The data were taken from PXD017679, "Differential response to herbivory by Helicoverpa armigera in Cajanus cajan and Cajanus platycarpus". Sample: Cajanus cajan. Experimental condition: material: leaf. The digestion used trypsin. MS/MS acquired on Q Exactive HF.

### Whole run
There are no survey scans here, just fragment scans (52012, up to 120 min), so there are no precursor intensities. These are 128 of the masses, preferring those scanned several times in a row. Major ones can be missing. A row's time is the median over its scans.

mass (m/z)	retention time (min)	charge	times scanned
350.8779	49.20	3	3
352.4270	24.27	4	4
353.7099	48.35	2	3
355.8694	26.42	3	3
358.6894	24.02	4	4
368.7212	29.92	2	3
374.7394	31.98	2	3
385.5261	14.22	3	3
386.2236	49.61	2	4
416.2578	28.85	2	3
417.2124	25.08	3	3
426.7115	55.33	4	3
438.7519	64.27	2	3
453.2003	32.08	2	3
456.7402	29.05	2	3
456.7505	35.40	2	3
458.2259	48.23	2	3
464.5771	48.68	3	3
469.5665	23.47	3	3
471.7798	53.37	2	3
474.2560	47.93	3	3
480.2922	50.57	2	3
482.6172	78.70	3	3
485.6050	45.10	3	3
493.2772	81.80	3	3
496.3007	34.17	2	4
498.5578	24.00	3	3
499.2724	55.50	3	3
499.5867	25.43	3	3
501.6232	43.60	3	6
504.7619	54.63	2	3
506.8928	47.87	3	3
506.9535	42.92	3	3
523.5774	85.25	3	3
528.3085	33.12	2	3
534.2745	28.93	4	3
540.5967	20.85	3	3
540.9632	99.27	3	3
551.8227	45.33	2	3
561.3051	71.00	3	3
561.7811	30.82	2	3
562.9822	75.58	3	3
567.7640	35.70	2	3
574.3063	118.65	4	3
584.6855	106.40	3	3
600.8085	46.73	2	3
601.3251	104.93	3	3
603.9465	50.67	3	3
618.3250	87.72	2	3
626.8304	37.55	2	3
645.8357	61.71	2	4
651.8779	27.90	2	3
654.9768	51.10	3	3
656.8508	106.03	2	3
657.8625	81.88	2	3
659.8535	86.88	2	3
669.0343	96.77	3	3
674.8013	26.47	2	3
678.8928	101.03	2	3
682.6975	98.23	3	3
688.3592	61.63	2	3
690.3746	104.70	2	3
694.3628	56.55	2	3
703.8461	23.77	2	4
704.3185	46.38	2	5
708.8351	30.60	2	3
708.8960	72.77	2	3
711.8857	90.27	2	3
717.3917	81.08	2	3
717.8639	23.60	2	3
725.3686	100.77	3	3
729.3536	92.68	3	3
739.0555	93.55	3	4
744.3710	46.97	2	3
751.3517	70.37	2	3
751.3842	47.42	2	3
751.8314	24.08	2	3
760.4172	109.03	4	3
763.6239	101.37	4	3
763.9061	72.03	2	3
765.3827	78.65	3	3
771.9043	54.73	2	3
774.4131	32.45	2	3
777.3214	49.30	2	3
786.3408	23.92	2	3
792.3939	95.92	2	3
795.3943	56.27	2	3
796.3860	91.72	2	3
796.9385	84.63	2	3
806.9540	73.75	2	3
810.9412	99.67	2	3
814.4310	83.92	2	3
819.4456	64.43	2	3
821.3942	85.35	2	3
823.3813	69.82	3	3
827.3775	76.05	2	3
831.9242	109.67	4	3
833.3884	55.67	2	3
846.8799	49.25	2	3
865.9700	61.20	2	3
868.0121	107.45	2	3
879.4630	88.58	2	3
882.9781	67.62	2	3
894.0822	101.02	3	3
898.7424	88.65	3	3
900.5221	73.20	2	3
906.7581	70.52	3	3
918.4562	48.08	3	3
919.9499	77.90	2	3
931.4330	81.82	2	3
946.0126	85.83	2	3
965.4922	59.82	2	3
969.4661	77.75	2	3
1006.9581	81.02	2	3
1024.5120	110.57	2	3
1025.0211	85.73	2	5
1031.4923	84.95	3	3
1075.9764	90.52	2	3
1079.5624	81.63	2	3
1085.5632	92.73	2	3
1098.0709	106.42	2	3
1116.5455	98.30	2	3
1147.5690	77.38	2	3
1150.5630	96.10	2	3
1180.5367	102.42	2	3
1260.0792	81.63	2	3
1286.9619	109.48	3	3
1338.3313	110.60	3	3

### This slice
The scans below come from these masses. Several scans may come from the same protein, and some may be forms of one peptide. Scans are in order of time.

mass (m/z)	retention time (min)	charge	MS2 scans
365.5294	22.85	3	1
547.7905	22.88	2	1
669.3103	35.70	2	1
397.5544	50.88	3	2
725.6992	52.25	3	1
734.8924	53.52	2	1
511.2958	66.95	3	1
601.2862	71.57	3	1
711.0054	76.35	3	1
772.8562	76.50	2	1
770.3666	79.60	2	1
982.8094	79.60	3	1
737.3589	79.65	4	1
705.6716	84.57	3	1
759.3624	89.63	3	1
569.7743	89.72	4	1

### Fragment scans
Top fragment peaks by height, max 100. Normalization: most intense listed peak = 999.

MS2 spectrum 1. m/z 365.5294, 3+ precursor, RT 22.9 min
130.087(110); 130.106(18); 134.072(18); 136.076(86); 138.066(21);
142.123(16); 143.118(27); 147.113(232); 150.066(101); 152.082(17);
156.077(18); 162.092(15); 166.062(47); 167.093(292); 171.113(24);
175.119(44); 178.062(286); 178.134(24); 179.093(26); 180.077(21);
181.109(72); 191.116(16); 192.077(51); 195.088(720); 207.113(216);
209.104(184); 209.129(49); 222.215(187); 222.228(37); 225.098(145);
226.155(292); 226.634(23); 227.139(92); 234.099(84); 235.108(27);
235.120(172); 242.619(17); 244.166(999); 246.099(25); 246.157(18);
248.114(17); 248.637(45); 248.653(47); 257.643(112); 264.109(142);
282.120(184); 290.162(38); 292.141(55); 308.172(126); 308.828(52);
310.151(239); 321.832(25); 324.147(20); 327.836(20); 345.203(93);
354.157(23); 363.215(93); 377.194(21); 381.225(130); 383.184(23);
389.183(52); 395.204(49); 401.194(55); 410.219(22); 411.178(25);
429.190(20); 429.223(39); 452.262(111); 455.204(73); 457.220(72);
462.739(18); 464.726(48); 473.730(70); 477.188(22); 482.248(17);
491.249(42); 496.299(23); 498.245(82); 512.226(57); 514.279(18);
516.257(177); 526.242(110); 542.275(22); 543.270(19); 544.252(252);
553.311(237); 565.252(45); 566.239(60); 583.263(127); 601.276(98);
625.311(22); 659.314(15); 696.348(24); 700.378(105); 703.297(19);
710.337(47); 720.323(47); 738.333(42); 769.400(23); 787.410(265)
Rank 1: LGHSFTAHPK (confidence 99%)
Annotated peaks: 147.113: y1, 244.166: y2, 381.225: y3, 191.116: y3++, 452.262: y4, 226.634: y4++, 553.311: y5, 700.378: y6, 787.410: y7, 462.739: y8++, 308.828: y8+++, 491.249: y9++, 327.836: y9+++, 171.113: b2, 308.172: b3, 395.204: b4, 542.275: b5, 130.087: y1-NH3, 226.155: y2-H2O, 227.139: y2-NH3, 363.215: y3-H2O, 769.400: y7-H2O, 482.248: y9-H2O++, 290.162: b3-H2O, 377.194: b4-H2O, 625.311: b6-H2O, 696.348: b7-H2O, 143.118: a2, 514.279: a5, 264.109: internal-GHS-H2O, 282.120: internal-GHS, 292.141: internal-TAH-H2O, 310.151: internal-TAH, 429.190: internal-GHSF, 457.220: internal-FTAH

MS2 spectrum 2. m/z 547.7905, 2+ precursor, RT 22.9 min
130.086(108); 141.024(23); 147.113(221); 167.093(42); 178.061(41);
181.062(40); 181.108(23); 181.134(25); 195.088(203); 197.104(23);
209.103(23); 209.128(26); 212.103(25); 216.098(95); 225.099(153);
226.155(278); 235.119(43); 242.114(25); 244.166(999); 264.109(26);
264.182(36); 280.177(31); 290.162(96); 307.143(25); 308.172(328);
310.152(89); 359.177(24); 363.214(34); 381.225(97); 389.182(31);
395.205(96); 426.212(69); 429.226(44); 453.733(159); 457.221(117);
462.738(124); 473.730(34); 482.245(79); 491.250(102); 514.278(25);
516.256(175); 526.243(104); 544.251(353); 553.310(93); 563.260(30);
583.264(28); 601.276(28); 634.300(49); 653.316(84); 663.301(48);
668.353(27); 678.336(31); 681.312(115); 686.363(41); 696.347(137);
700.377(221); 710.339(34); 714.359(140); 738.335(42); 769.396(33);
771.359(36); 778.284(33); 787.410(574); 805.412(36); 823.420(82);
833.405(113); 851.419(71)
The same neutral mass as scan 1, in a different charge state and at about the same time. Shared peaks include scan 1's y1, y2, y3, y5, y6, y7, y8++ and y9++.
Rank 1: LGHSFTAHPK (confidence 99%)
Annotated peaks: 147.113: y1, 244.166: y2, 381.225: y3, 553.310: y5, 700.377: y6, 787.410: y7, 462.738: y8++, 491.250: y9++, 308.172: b3, 395.205: b4, 714.359: b7, 851.419: b8, 426.212: b8++, 130.086: y1-NH3, 226.155: y2-H2O, 363.214: y3-H2O, 769.396: y7-H2O, 453.733: y8-H2O++, 482.245: y9-H2O++, 290.162: b3-H2O, 696.347: b7-H2O, 833.405: b8-H2O, 280.177: a3, 686.363: a7, 823.420: a8, 167.093: internal-GH-CO, 181.108: internal-AH-CO, 195.088: internal-GH, 197.104: internal-HS-CO, 209.103: internal-AH, 225.099: internal-HS, 235.119: internal-HP, 310.152: internal-TAH, 457.221: internal-FTAH

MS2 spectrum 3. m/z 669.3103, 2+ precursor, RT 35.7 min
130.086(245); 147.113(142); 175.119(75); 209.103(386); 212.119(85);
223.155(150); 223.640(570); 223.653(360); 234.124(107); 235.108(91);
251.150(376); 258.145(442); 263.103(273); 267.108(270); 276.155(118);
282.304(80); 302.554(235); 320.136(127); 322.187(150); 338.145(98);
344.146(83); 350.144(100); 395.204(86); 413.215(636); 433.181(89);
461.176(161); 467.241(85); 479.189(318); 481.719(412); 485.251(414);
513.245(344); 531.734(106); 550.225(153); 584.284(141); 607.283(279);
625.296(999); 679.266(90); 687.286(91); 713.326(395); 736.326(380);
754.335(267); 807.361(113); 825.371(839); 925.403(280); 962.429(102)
Rank 1: FDLHAEPDHEK (confidence 99%)
Annotated peaks: 147.113: y1, 276.155: y2, 413.215: y3, 625.296: y5, 754.335: y6, 825.371: y7, 962.429: y8, 481.719: y8++, 263.103: b2, 513.245: b4, 584.284: b5, 713.326: b6, 925.403: b8, 531.734: b9++, 130.086: y1-NH3, 258.145: y2-H2O, 395.204: y3-H2O, 607.283: y5-H2O, 736.326: y6-H2O, 807.361: y7-H2O, 235.108: a2, 485.251: a4, 209.103: internal-HA, 223.155: internal-LH-CO, 251.150: internal-LH, 267.108: internal-HE, 320.136: internal-HAE-H2O, 322.187: internal-LHA, 338.145: internal-HAE, 350.144: internal-PDH, 479.189: internal-EPDH

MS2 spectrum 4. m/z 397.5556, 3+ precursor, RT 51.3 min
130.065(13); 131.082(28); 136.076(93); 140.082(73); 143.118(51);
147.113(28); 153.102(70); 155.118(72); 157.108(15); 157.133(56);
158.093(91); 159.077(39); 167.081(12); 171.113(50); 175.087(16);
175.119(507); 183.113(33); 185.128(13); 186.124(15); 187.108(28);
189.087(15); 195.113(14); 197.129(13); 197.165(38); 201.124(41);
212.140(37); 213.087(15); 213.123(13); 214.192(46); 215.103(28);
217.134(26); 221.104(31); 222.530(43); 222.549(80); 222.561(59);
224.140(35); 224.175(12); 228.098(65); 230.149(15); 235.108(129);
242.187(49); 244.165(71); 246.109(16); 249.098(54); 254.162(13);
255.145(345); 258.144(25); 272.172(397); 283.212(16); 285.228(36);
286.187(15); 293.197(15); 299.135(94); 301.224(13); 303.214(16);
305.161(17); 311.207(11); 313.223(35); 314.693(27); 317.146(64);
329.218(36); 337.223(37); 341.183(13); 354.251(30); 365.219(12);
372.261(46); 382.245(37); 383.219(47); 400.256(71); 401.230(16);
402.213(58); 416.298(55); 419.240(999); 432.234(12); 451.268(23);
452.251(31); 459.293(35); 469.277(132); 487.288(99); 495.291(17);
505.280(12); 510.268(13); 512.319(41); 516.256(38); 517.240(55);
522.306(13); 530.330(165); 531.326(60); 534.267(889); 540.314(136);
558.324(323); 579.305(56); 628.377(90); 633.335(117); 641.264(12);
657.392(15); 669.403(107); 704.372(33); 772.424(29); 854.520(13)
Rank 1: KLSASAVDFPR (confidence 99%)
Annotated peaks: 175.119: y1, 272.172: y2, 419.240: y3, 534.267: y4, 633.335: y5, 704.372: y6, 242.187: b2, 329.218: b3, 400.256: b4, 487.288: b5, 558.324: b6, 657.392: b7, 772.424: b8, 157.108: y1-H2O, 158.093: y1-NH3, 254.162: y2-H2O, 255.145: y2-NH3, 401.230: y3-H2O, 402.213: y3-NH3, 516.256: y4-H2O, 517.240: y4-NH3, 224.175: b2-H2O, 311.207: b3-H2O, 382.245: b4-H2O, 469.277: b5-H2O, 540.314: b6-H2O, 214.192: a2, 301.224: a3, 372.261: a4, 459.293: a5, 530.330: a6, 131.082: internal-SA-CO, 143.118: internal-AV-CO, 159.077: internal-SA, 171.113: internal-AV, 183.113: internal-LS-H2O, 187.108: internal-VD-CO, 201.124: internal-LS, 215.103: internal-VD, 228.098: internal-SAS-H2O, 246.109: internal-SAS, 258.144: internal-SAV, 317.146: internal-SASA

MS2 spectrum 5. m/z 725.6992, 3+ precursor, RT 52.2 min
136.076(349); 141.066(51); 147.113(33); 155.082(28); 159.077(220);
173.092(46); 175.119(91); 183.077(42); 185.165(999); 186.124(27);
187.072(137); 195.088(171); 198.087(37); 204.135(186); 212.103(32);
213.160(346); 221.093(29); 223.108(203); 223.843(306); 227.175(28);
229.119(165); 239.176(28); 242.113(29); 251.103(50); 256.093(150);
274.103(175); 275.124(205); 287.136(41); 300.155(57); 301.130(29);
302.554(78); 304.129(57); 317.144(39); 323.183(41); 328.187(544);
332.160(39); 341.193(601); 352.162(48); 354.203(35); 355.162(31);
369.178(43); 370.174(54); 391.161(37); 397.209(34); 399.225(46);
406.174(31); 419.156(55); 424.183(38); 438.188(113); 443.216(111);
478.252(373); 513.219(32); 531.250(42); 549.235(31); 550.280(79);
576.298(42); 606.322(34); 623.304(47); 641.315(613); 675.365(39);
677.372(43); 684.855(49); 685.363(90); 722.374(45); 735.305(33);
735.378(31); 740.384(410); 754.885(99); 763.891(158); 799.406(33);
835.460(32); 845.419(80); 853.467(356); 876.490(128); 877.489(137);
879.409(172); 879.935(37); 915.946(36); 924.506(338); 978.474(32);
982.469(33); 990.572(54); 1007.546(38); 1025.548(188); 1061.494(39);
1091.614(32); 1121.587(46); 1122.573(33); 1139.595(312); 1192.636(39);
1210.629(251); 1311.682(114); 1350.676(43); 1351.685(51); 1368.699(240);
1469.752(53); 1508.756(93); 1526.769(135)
Rank 1: VLDASYGTGTANTALVYHHGK (confidence 99%)
Annotated peaks: 147.113: y1, 204.135: y2, 341.193: y3, 478.252: y4, 641.315: y5, 740.384: y6, 853.467: y7, 924.506: y8, 1025.548: y9, 1139.595: y10, 1210.629: y11, 1311.682: y12, 1368.699: y13, 684.855: y13++, 1469.752: y14, 735.378: y14++, 1526.769: y15, 763.891: y15++, 845.419: y16++, 213.160: b2, 328.187: b3, 399.225: b4, 186.124: y2-H2O, 323.183: y3-H2O, 1007.546: y9-H2O, 1121.587: y10-H2O, 1122.573: y10-NH3, 1351.685: y13-NH3, 1508.756: y15-H2O, 754.885: y15-H2O++, 879.935: y17-H2O++, 915.946: y18-NH3++, 185.165: a2, 141.066: internal-AS-H2O, 155.082: internal-TA-H2O, 159.077: internal-AS, 173.092: internal-TA, 187.072: internal-DA, 195.088: internal-HG, 221.093: internal-YG, 223.108: internal-SY-CO, 229.119: internal-LD, 251.103: internal-SY, 256.093: internal-DAS-H2O, 274.103: internal-DAS, 275.124: internal-HH, 287.136: internal-TAN, 300.155: internal-LDA, 301.130: internal-YH, 317.144: internal-GTGT, 438.188: internal-YHH, 136.076: immonium Y

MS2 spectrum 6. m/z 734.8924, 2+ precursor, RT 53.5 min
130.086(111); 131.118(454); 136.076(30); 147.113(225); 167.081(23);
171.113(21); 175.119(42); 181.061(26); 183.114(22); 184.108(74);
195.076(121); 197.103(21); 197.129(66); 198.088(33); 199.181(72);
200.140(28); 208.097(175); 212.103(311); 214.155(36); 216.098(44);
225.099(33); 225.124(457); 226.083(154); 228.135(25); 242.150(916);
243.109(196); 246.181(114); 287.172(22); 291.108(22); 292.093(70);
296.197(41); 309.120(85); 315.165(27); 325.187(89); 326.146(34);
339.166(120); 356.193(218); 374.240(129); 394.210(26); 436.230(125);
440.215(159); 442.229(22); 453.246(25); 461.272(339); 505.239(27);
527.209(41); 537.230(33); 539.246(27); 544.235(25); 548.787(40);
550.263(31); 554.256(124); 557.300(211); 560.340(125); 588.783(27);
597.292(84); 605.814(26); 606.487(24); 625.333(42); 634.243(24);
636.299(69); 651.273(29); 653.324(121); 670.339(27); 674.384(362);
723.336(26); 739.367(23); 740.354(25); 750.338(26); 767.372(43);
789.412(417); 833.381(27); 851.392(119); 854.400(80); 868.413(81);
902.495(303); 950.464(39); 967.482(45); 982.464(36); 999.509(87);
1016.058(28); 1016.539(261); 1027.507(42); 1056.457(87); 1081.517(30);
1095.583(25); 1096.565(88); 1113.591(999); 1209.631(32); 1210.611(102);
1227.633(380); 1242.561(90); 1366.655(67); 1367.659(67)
Rank 1: LQNPNLDNVSGAVK (confidence 99%)
Annotated peaks: 147.113: y1, 246.181: y2, 374.240: y4, 461.272: y5, 560.340: y6, 674.384: y7, 789.412: y8, 902.495: y9, 1016.539: y10, 1113.591: y11, 557.300: y11++, 1227.633: y12, 242.150: b2, 356.193: b3, 453.246: b4, 130.086: y1-NH3, 999.509: y10-NH3, 1095.583: y11-H2O, 1096.565: y11-NH3, 548.787: y11-NH3++, 1209.631: y12-H2O, 1210.611: y12-NH3, 225.124: b2-NH3, 339.166: b3-NH3, 550.263: b5-NH3, 214.155: a2, 171.113: internal-AV, 184.108: internal-NP-CO, 198.088: internal-SGA-H2O, 200.140: internal-NL-CO, 212.103: internal-NP, 216.098: internal-SGA, 228.135: internal-NL, 243.109: internal-QN, 315.165: internal-VSGA, 325.187: internal-PNL, 326.146: internal-NPN, 440.215: internal-PNLD, 442.229: internal-LDNV, 554.256: internal-PNLDN, 653.324: internal-PNLDNV

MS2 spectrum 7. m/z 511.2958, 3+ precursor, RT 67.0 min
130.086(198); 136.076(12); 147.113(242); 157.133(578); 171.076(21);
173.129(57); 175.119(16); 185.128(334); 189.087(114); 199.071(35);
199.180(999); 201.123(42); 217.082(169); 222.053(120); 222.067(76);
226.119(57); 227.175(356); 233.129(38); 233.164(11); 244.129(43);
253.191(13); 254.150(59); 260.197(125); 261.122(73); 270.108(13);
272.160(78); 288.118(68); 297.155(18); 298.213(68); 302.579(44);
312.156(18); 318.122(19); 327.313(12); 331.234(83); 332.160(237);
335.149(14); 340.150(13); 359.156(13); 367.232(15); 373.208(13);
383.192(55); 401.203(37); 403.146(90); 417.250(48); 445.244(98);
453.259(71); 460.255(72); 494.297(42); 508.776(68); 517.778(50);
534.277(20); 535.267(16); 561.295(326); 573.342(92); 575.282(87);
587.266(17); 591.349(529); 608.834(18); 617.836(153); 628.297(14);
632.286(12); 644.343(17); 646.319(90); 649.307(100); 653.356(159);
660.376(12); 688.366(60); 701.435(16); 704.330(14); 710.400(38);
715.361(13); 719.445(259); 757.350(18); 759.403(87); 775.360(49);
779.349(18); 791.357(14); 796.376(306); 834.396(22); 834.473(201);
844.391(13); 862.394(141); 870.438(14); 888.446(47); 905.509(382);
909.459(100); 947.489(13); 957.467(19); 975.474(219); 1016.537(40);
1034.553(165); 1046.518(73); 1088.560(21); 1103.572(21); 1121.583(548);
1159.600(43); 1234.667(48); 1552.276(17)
Rank 1: no confident match

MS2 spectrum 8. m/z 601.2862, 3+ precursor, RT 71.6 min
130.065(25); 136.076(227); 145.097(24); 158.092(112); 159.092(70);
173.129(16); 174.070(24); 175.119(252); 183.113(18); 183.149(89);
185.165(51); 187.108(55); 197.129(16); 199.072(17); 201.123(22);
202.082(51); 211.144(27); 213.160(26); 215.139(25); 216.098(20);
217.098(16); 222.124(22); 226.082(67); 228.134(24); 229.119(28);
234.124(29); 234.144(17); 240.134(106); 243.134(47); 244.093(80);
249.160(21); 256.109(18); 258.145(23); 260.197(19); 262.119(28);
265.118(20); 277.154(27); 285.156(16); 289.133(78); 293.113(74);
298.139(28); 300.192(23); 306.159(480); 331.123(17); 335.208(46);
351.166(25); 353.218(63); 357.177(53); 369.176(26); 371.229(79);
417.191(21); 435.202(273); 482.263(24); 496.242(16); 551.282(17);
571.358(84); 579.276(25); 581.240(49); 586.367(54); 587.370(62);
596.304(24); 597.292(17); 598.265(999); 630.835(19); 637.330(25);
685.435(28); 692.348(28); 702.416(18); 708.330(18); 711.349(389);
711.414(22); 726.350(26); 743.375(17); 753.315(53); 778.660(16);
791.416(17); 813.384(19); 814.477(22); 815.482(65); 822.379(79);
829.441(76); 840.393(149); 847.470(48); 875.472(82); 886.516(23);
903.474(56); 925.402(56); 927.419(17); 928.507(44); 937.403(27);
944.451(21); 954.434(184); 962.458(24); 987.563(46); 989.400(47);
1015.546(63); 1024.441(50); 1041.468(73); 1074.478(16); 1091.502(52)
Rank 1: EKLENFSNELYEMR (confidence 99%)
Annotated peaks: 175.119: y1, 306.159: y2, 435.202: y3, 598.265: y4, 711.349: y5, 840.393: y6, 954.434: y7, 1041.468: y8, 258.145: b2, 371.229: b3, 962.458: b8, 1091.502: b9, 158.092: y1-NH3, 289.133: y2-NH3, 417.191: y3-H2O, 581.240: y4-NH3, 822.379: y6-H2O, 937.403: y7-NH3, 1024.441: y8-NH3, 240.134: b2-H2O, 353.218: b3-H2O, 482.263: b4-H2O, 596.304: b5-H2O, 597.292: b5-NH3, 743.375: b6-H2O, 944.451: b8-H2O, 1074.478: b9-NH3, 202.082: internal-SN, 215.139: internal-LE-CO, 216.098: internal-EN-CO, 226.082: internal-EN-H2O, 234.124: internal-NF-CO, 243.134: internal-LE, 244.093: internal-EN, 249.160: internal-LY-CO, 262.119: internal-NF, 265.118: internal-YE-CO, 277.154: internal-LY, 293.113: internal-YE, 331.123: internal-SNE, 357.177: internal-LEN, 136.076: immonium Y

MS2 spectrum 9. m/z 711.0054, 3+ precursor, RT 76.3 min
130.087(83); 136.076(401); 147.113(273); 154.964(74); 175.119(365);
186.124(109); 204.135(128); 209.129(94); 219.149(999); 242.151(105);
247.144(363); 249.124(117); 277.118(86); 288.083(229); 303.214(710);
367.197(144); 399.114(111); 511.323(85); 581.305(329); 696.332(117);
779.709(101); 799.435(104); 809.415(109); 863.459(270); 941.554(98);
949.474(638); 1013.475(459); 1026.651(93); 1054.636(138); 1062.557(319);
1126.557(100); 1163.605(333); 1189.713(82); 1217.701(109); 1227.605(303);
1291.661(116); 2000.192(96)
Rank 1: VFEDGDLQTLGM(+15.99)LDYDKR (confidence 99%)
Annotated peaks: 175.119: y1, 303.214: y2, 581.305: y4, 696.332: y5, 809.415: y6, 1013.475: y8, 1126.557: y9, 1227.605: y10, 247.144: b2, 949.474: y8-CH4SO, 1062.557: y9-CH4SO, 1163.605: y10-CH4SO, 1291.661: y11-CH4SO, 219.149: a2, 242.151: internal-LQ, 249.124: internal-FE-CO, 277.118: internal-FE, 288.083: internal-DGD, 136.076: immonium Y

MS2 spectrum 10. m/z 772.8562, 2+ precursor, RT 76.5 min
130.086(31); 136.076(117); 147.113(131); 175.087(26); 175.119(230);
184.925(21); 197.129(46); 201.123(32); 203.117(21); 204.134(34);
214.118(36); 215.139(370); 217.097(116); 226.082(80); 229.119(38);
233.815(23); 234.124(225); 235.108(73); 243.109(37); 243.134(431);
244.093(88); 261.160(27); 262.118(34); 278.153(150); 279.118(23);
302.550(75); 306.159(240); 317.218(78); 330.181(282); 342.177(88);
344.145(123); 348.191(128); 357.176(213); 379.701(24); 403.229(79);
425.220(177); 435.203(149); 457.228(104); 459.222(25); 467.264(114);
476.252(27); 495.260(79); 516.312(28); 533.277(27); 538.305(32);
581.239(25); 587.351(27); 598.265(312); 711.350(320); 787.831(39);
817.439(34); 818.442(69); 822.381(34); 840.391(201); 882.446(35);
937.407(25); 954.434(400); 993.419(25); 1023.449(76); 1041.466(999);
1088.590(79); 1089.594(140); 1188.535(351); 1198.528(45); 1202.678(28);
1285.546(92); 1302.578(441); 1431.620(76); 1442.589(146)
Relative to scan 8, the neutral mass is about 257.14 Da lighter. The peaks in common include scan 8's y1, y2, y3, y4, y5, y6, y7 and y8.
Rank 1: LENFSNELYEMR (confidence 99%)
Annotated peaks: 175.119: y1, 306.159: y2, 435.203: y3, 598.265: y4, 711.350: y5, 840.391: y6, 954.434: y7, 1041.466: y8, 1188.535: y9, 1302.578: y10, 1431.620: y11, 243.134: b2, 357.176: b3, 581.239: y4-NH3, 822.381: y6-H2O, 937.407: y7-NH3, 1023.449: y8-H2O, 1285.546: y10-NH3, 215.139: a2, 217.097: internal-FS-H2O, 226.082: internal-EN-H2O, 234.124: internal-NF-CO, 235.108: internal-FS, 244.093: internal-EN, 262.118: internal-NF, 136.076: immonium Y

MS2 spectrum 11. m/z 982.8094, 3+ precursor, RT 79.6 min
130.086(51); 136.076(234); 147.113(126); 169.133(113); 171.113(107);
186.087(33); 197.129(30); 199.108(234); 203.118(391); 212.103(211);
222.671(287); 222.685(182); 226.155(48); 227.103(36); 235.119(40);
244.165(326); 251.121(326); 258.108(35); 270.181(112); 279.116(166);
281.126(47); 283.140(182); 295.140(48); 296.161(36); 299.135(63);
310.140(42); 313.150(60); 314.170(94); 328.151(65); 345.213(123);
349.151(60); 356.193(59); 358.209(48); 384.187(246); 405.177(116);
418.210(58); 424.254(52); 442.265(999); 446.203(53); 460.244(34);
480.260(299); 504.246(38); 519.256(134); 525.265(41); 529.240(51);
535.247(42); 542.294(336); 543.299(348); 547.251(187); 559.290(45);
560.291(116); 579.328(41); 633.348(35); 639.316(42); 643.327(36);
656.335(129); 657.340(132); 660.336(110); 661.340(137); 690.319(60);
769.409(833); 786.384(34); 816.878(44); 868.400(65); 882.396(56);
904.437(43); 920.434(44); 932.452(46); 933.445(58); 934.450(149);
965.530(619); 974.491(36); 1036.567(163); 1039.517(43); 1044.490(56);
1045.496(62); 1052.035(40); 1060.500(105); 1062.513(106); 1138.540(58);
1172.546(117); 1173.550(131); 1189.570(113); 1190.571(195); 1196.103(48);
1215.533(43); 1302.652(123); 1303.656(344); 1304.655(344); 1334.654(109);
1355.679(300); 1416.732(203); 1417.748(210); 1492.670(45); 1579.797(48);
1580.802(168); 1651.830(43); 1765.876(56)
Rank 1: FMYDSSLPHHYLTGNFAPVPETPPTK (confidence 90%)
Annotated peaks: 147.113: y1, 345.213: y3, 442.265: y4, 769.409: y7, 965.530: y9, 1036.567: y10, 1052.035: y19++, 1334.654: y24++, 279.116: b2, 1215.533: b10, 882.396: b15++, 130.086: y1-NH3, 424.254: y4-H2O, 251.121: a2, 296.161: internal-TPP, 310.140: internal-PET-H2O, 328.151: internal-PET, 136.076: immonium Y

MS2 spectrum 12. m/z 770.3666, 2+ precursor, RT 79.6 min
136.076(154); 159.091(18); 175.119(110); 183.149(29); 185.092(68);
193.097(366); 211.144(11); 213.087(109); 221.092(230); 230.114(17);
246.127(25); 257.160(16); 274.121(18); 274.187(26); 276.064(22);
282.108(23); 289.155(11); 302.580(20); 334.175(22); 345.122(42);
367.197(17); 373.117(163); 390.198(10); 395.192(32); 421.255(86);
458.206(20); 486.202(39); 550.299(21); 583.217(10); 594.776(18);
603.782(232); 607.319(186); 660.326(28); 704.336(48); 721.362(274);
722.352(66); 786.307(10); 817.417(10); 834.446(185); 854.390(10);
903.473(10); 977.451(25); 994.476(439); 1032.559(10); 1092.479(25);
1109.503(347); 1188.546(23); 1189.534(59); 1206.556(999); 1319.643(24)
Rank 1: GYLPDC(+57.02)LNGEFVR (confidence 99%)
Annotated peaks: 175.119: y1, 274.187: y2, 421.255: y3, 550.299: y4, 607.319: y5, 721.362: y6, 834.446: y7, 994.476: y8, 1109.503: y9, 1206.556: y10, 603.782: y10++, 1319.643: y11, 660.326: y11++, 221.092: b2, 334.175: b3, 257.160: y2-NH3, 704.336: y6-NH3, 817.417: y7-NH3, 977.451: y8-NH3, 1092.479: y9-NH3, 1188.546: y10-H2O, 1189.534: y10-NH3, 594.776: y10-H2O++, 193.097: a2, 183.149: internal-LP-CO, 185.092: internal-PD-CO, 211.144: internal-LP, 213.087: internal-PD, 246.127: internal-C(+57.02)L-CO, 274.121: internal-C(+57.02)L, 276.064: internal-DC(+57.02), 373.117: internal-PDC(+57.02), 486.202: internal-LPDC(+57.02), 136.076: immonium Y

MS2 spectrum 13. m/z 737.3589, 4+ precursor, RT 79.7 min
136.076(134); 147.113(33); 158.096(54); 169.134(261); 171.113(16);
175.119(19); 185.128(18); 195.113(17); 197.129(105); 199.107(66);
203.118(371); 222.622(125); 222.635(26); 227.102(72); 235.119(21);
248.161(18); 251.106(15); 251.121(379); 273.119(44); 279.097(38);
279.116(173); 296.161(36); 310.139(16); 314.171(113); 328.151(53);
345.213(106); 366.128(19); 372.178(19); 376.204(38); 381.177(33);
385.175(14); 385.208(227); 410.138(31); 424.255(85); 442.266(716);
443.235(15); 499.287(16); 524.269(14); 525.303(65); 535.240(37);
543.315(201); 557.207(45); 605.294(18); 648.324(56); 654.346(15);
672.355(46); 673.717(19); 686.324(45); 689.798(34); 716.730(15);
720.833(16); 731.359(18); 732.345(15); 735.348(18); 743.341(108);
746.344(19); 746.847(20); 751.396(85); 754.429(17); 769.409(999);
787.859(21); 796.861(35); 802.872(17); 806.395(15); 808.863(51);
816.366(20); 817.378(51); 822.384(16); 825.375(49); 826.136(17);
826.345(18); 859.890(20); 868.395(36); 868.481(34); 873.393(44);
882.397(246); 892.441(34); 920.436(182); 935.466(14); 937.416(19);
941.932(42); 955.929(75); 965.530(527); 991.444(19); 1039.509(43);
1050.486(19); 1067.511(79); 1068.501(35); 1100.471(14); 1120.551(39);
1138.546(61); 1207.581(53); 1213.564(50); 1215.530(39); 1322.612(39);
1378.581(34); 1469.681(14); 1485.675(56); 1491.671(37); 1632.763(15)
The same neutral mass as scan 11, at another charge and at about the same time. Recurring here: scan 11's b2, b10, b15++, y1, y3, y4, y7 and y9.
Rank 1: FMYDSSLPHHYLTGNFAPVPETPPTK (confidence 99%)
Annotated peaks: 147.113: y1, 248.161: y2, 345.213: y3, 442.266: y4, 543.315: y5, 672.355: y6, 769.409: y7, 385.208: y7++, 868.481: y8, 965.530: y9, 279.116: b2, 557.207: b4, 1215.530: b10, 1378.581: b11, 689.798: b11++, 1491.671: b12, 746.344: b12++, 796.861: b13++, 825.375: b14++, 882.397: b15++, 955.929: b16++, 991.444: b17++, 424.255: y4-H2O, 525.303: y5-H2O, 654.346: y6-H2O, 751.396: y7-H2O, 376.204: y7-H2O++, 826.345: b7-H2O, 787.859: b13-H2O++, 816.366: b14-H2O++, 873.393: b15-H2O++, 251.121: a2, 169.134: internal-PV-CO, 171.113: internal-TP-CO, 195.113: internal-PP, 197.129: internal-PV, 199.107: internal-TP, 227.102: internal-PE, 235.119: internal-PH, 273.119: internal-TGN, 279.097: internal-YD, 296.161: internal-TPP, 310.139: internal-PET-H2O, 328.151: internal-PET, 366.128: internal-YDS, 372.178: internal-PHH, 410.138: internal-MYD, 524.269: internal-PVPET, 535.240: internal-PHHY, 648.324: internal-PHHYL, 136.076: immonium Y, 746.847: b12++ M+1

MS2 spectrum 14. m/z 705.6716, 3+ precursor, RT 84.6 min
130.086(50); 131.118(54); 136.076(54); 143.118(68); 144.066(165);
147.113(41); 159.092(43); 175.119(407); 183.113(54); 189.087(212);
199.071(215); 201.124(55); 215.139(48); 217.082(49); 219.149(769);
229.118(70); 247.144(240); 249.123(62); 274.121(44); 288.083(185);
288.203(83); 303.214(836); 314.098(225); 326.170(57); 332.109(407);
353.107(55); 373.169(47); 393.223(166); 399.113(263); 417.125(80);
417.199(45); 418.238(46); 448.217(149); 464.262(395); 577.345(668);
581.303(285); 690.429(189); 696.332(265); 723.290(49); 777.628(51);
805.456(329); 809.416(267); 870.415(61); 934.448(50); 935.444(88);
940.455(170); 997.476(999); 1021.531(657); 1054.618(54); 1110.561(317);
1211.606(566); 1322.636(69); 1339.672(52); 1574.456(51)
Against scan 9, the neutral mass is about 16.00 Da lighter. The peaks in common include that scan's b2, y1, y2, y4, y5 and y6. Shifted by that mass: scan 9's y8 to 997.476, y9 to 1110.561, y10 to 1211.606.
Rank 1: VFEDGDLQTLGMLDYDKR (confidence 99%)
Annotated peaks: 175.119: y1, 303.214: y2, 418.238: y3, 581.303: y4, 696.332: y5, 809.416: y6, 940.455: y7, 997.476: y8, 1110.561: y9, 1211.606: y10, 1339.672: y11, 870.415: y15++, 247.144: b2, 1322.636: y11-NH3, 219.149: a2, 201.124: internal-DL-CO, 215.139: internal-TL, 229.118: internal-DL, 288.083: internal-DGD, 417.125: internal-EDGD, 136.076: immonium Y

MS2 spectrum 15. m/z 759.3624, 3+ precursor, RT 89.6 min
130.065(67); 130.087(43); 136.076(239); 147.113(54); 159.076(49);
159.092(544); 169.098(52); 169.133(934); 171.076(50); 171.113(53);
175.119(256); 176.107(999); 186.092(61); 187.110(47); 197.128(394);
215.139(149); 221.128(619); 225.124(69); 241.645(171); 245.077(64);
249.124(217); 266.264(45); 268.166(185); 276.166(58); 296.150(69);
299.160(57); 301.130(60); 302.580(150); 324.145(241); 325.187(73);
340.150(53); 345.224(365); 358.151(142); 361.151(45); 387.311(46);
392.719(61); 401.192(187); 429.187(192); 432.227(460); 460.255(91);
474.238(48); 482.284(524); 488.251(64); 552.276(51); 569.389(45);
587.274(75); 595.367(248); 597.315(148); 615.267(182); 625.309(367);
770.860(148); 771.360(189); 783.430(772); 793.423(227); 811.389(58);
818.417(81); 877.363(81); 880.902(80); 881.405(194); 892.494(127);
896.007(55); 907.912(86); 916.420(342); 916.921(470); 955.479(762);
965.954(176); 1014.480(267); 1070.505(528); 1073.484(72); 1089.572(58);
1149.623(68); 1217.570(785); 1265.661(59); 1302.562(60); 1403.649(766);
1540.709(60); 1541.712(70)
Rank 1: FTPVAGYHWFDGDGMIHGLR (confidence 99%)
Annotated peaks: 175.119: y1, 345.224: y3, 482.284: y4, 241.645: y4++, 595.367: y5, 783.430: y7, 955.479: y9, 1070.505: y10, 1217.570: y11, 1403.649: y12, 1540.709: y13, 770.860: y13++, 880.902: y15++, 916.420: y16++, 965.954: y17++, 1014.480: y18++, 249.124: b2, 907.912: y16-NH3++, 221.128: a2, 169.133: internal-PV-CO, 171.113: internal-VA, 197.128: internal-PV, 268.166: internal-PVA, 296.150: internal-HW-CO, 301.130: internal-YH, 324.145: internal-HW, 325.187: internal-PVAG, 358.151: internal-GYH, 429.187: internal-AGYH, 488.251: internal-PVAGY, 625.309: internal-PVAGYH, 136.076: immonium Y, 159.092: immonium W, 771.360: y13++ M+1, 916.921: y16++ M+1, 1541.712: y13 M+1

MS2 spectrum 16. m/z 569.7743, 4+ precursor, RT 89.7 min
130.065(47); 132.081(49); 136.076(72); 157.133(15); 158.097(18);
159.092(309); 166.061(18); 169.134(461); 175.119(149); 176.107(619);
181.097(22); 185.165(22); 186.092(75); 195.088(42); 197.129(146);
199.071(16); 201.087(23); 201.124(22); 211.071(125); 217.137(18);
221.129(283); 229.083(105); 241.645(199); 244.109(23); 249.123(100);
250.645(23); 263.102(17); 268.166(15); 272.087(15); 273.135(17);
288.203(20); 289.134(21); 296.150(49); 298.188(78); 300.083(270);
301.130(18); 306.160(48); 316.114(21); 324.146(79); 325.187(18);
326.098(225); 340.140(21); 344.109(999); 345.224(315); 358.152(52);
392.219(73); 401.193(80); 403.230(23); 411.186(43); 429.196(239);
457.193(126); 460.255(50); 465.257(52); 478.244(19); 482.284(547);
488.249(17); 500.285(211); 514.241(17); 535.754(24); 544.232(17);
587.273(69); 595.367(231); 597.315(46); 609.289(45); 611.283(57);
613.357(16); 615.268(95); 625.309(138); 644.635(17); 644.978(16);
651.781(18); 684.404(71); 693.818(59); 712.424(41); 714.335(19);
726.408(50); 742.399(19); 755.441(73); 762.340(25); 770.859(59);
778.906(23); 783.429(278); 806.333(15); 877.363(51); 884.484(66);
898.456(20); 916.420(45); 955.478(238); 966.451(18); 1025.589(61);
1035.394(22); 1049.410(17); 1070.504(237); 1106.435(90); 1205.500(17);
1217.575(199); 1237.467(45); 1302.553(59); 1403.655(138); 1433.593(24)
Same neutral mass as scan 15, in a different charge state and at about the same time. The peaks in common include scan 15's y5, y7, y9, y10, y11, y12, y13++ and y16++.
Rank 1: FTPVAGYHWFDGDGMIHGLR (confidence 99%)
Annotated peaks: 175.119: y1, 288.203: y2, 345.224: y3, 482.284: y4, 241.645: y4++, 595.367: y5, 298.188: y5++, 726.408: y6, 783.429: y7, 392.219: y7++, 898.456: y8, 955.478: y9, 478.244: y9++, 1070.504: y10, 535.754: y10++, 1217.575: y11, 609.289: y11++, 1403.655: y12, 770.859: y13++, 514.241: y13+++, 916.420: y16++, 611.283: y16+++, 249.123: b2, 465.257: y4-NH3, 693.818: y12-NH3++, 762.340: y13-NH3++, 221.129: a2, 169.134: internal-PV-CO, 195.088: internal-HG, 197.129: internal-PV, 263.102: internal-FD, 268.166: internal-PVA, 273.135: internal-YH-CO, 296.150: internal-HW-CO, 301.130: internal-YH, 324.146: internal-HW, 325.187: internal-PVAG, 358.152: internal-GYH, 488.249: internal-PVAGY, 544.232: internal-GYHW, 625.309: internal-PVAGYH, 136.076: immonium Y, 159.092: immonium W
Further peaks fit a co-eluting peptide: VIKEELLEAIAPLDR (3+), giving 403.230: y3, 500.285: y4, 684.404: y6, 712.424: b6, 755.441: y7, 884.484: y8, 1025.589: b9

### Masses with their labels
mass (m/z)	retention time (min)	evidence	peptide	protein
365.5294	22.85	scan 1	LGHSFTAHPK	carotenoid 9,10-dioxygenase (A0A151TPR4)
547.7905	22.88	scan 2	LGHSFTAHPK	carotenoid 9,10-dioxygenase (A0A151TPR4)
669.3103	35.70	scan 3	FDLHAEPDHEK	carotenoid 9,10-dioxygenase (A0A151TPR4)
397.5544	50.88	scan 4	KLSASAVDFPR	carotenoid 9,10-dioxygenase (A0A151TPR4)
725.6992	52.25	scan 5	VLDASYGTGTANTALVYHHGK	carotenoid 9,10-dioxygenase (A0A151TPR4)
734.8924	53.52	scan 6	LQNPNLDNVSGAVK	carotenoid 9,10-dioxygenase (A0A151TPR4)
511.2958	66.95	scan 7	unassigned	-
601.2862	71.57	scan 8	EKLENFSNELYEMR	carotenoid 9,10-dioxygenase (A0A151TPR4)
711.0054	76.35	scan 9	VFEDGDLQTLGM(+15.99)LDYDKR	carotenoid 9,10-dioxygenase (A0A151TPR4)
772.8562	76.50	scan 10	LENFSNELYEMR	carotenoid 9,10-dioxygenase (A0A151TPR4)
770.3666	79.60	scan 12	GYLPDC(+57.02)LNGEFVR	carotenoid 9,10-dioxygenase (A0A151TPR4)
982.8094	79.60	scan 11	FMYDSSLPHHYLTGNFAPVPETPPTK	carotenoid 9,10-dioxygenase (A0A151TPR4)
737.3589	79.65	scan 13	FMYDSSLPHHYLTGNFAPVPETPPTK	carotenoid 9,10-dioxygenase (A0A151TPR4)
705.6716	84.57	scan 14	VFEDGDLQTLGMLDYDKR	carotenoid 9,10-dioxygenase (A0A151TPR4)
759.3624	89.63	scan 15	FTPVAGYHWFDGDGMIHGLR	carotenoid 9,10-dioxygenase (A0A151TPR4)
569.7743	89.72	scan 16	FTPVAGYHWFDGDGMIHGLR	carotenoid 9,10-dioxygenase (A0A151TPR4)

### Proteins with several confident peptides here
- Scans 1, 2, 3, 4, 5, 6, 8, 9, 10, 11, 12, 13, 14, 15 and 16: 11 peptides of carotenoid 9,10-dioxygenase (KK1_022683, A0A151TPR4). These scans cover residues 40-65, 71-83, 90-109, 164-184, 199-226, 356-383, 395-405 and 435-445 of its 573 residues.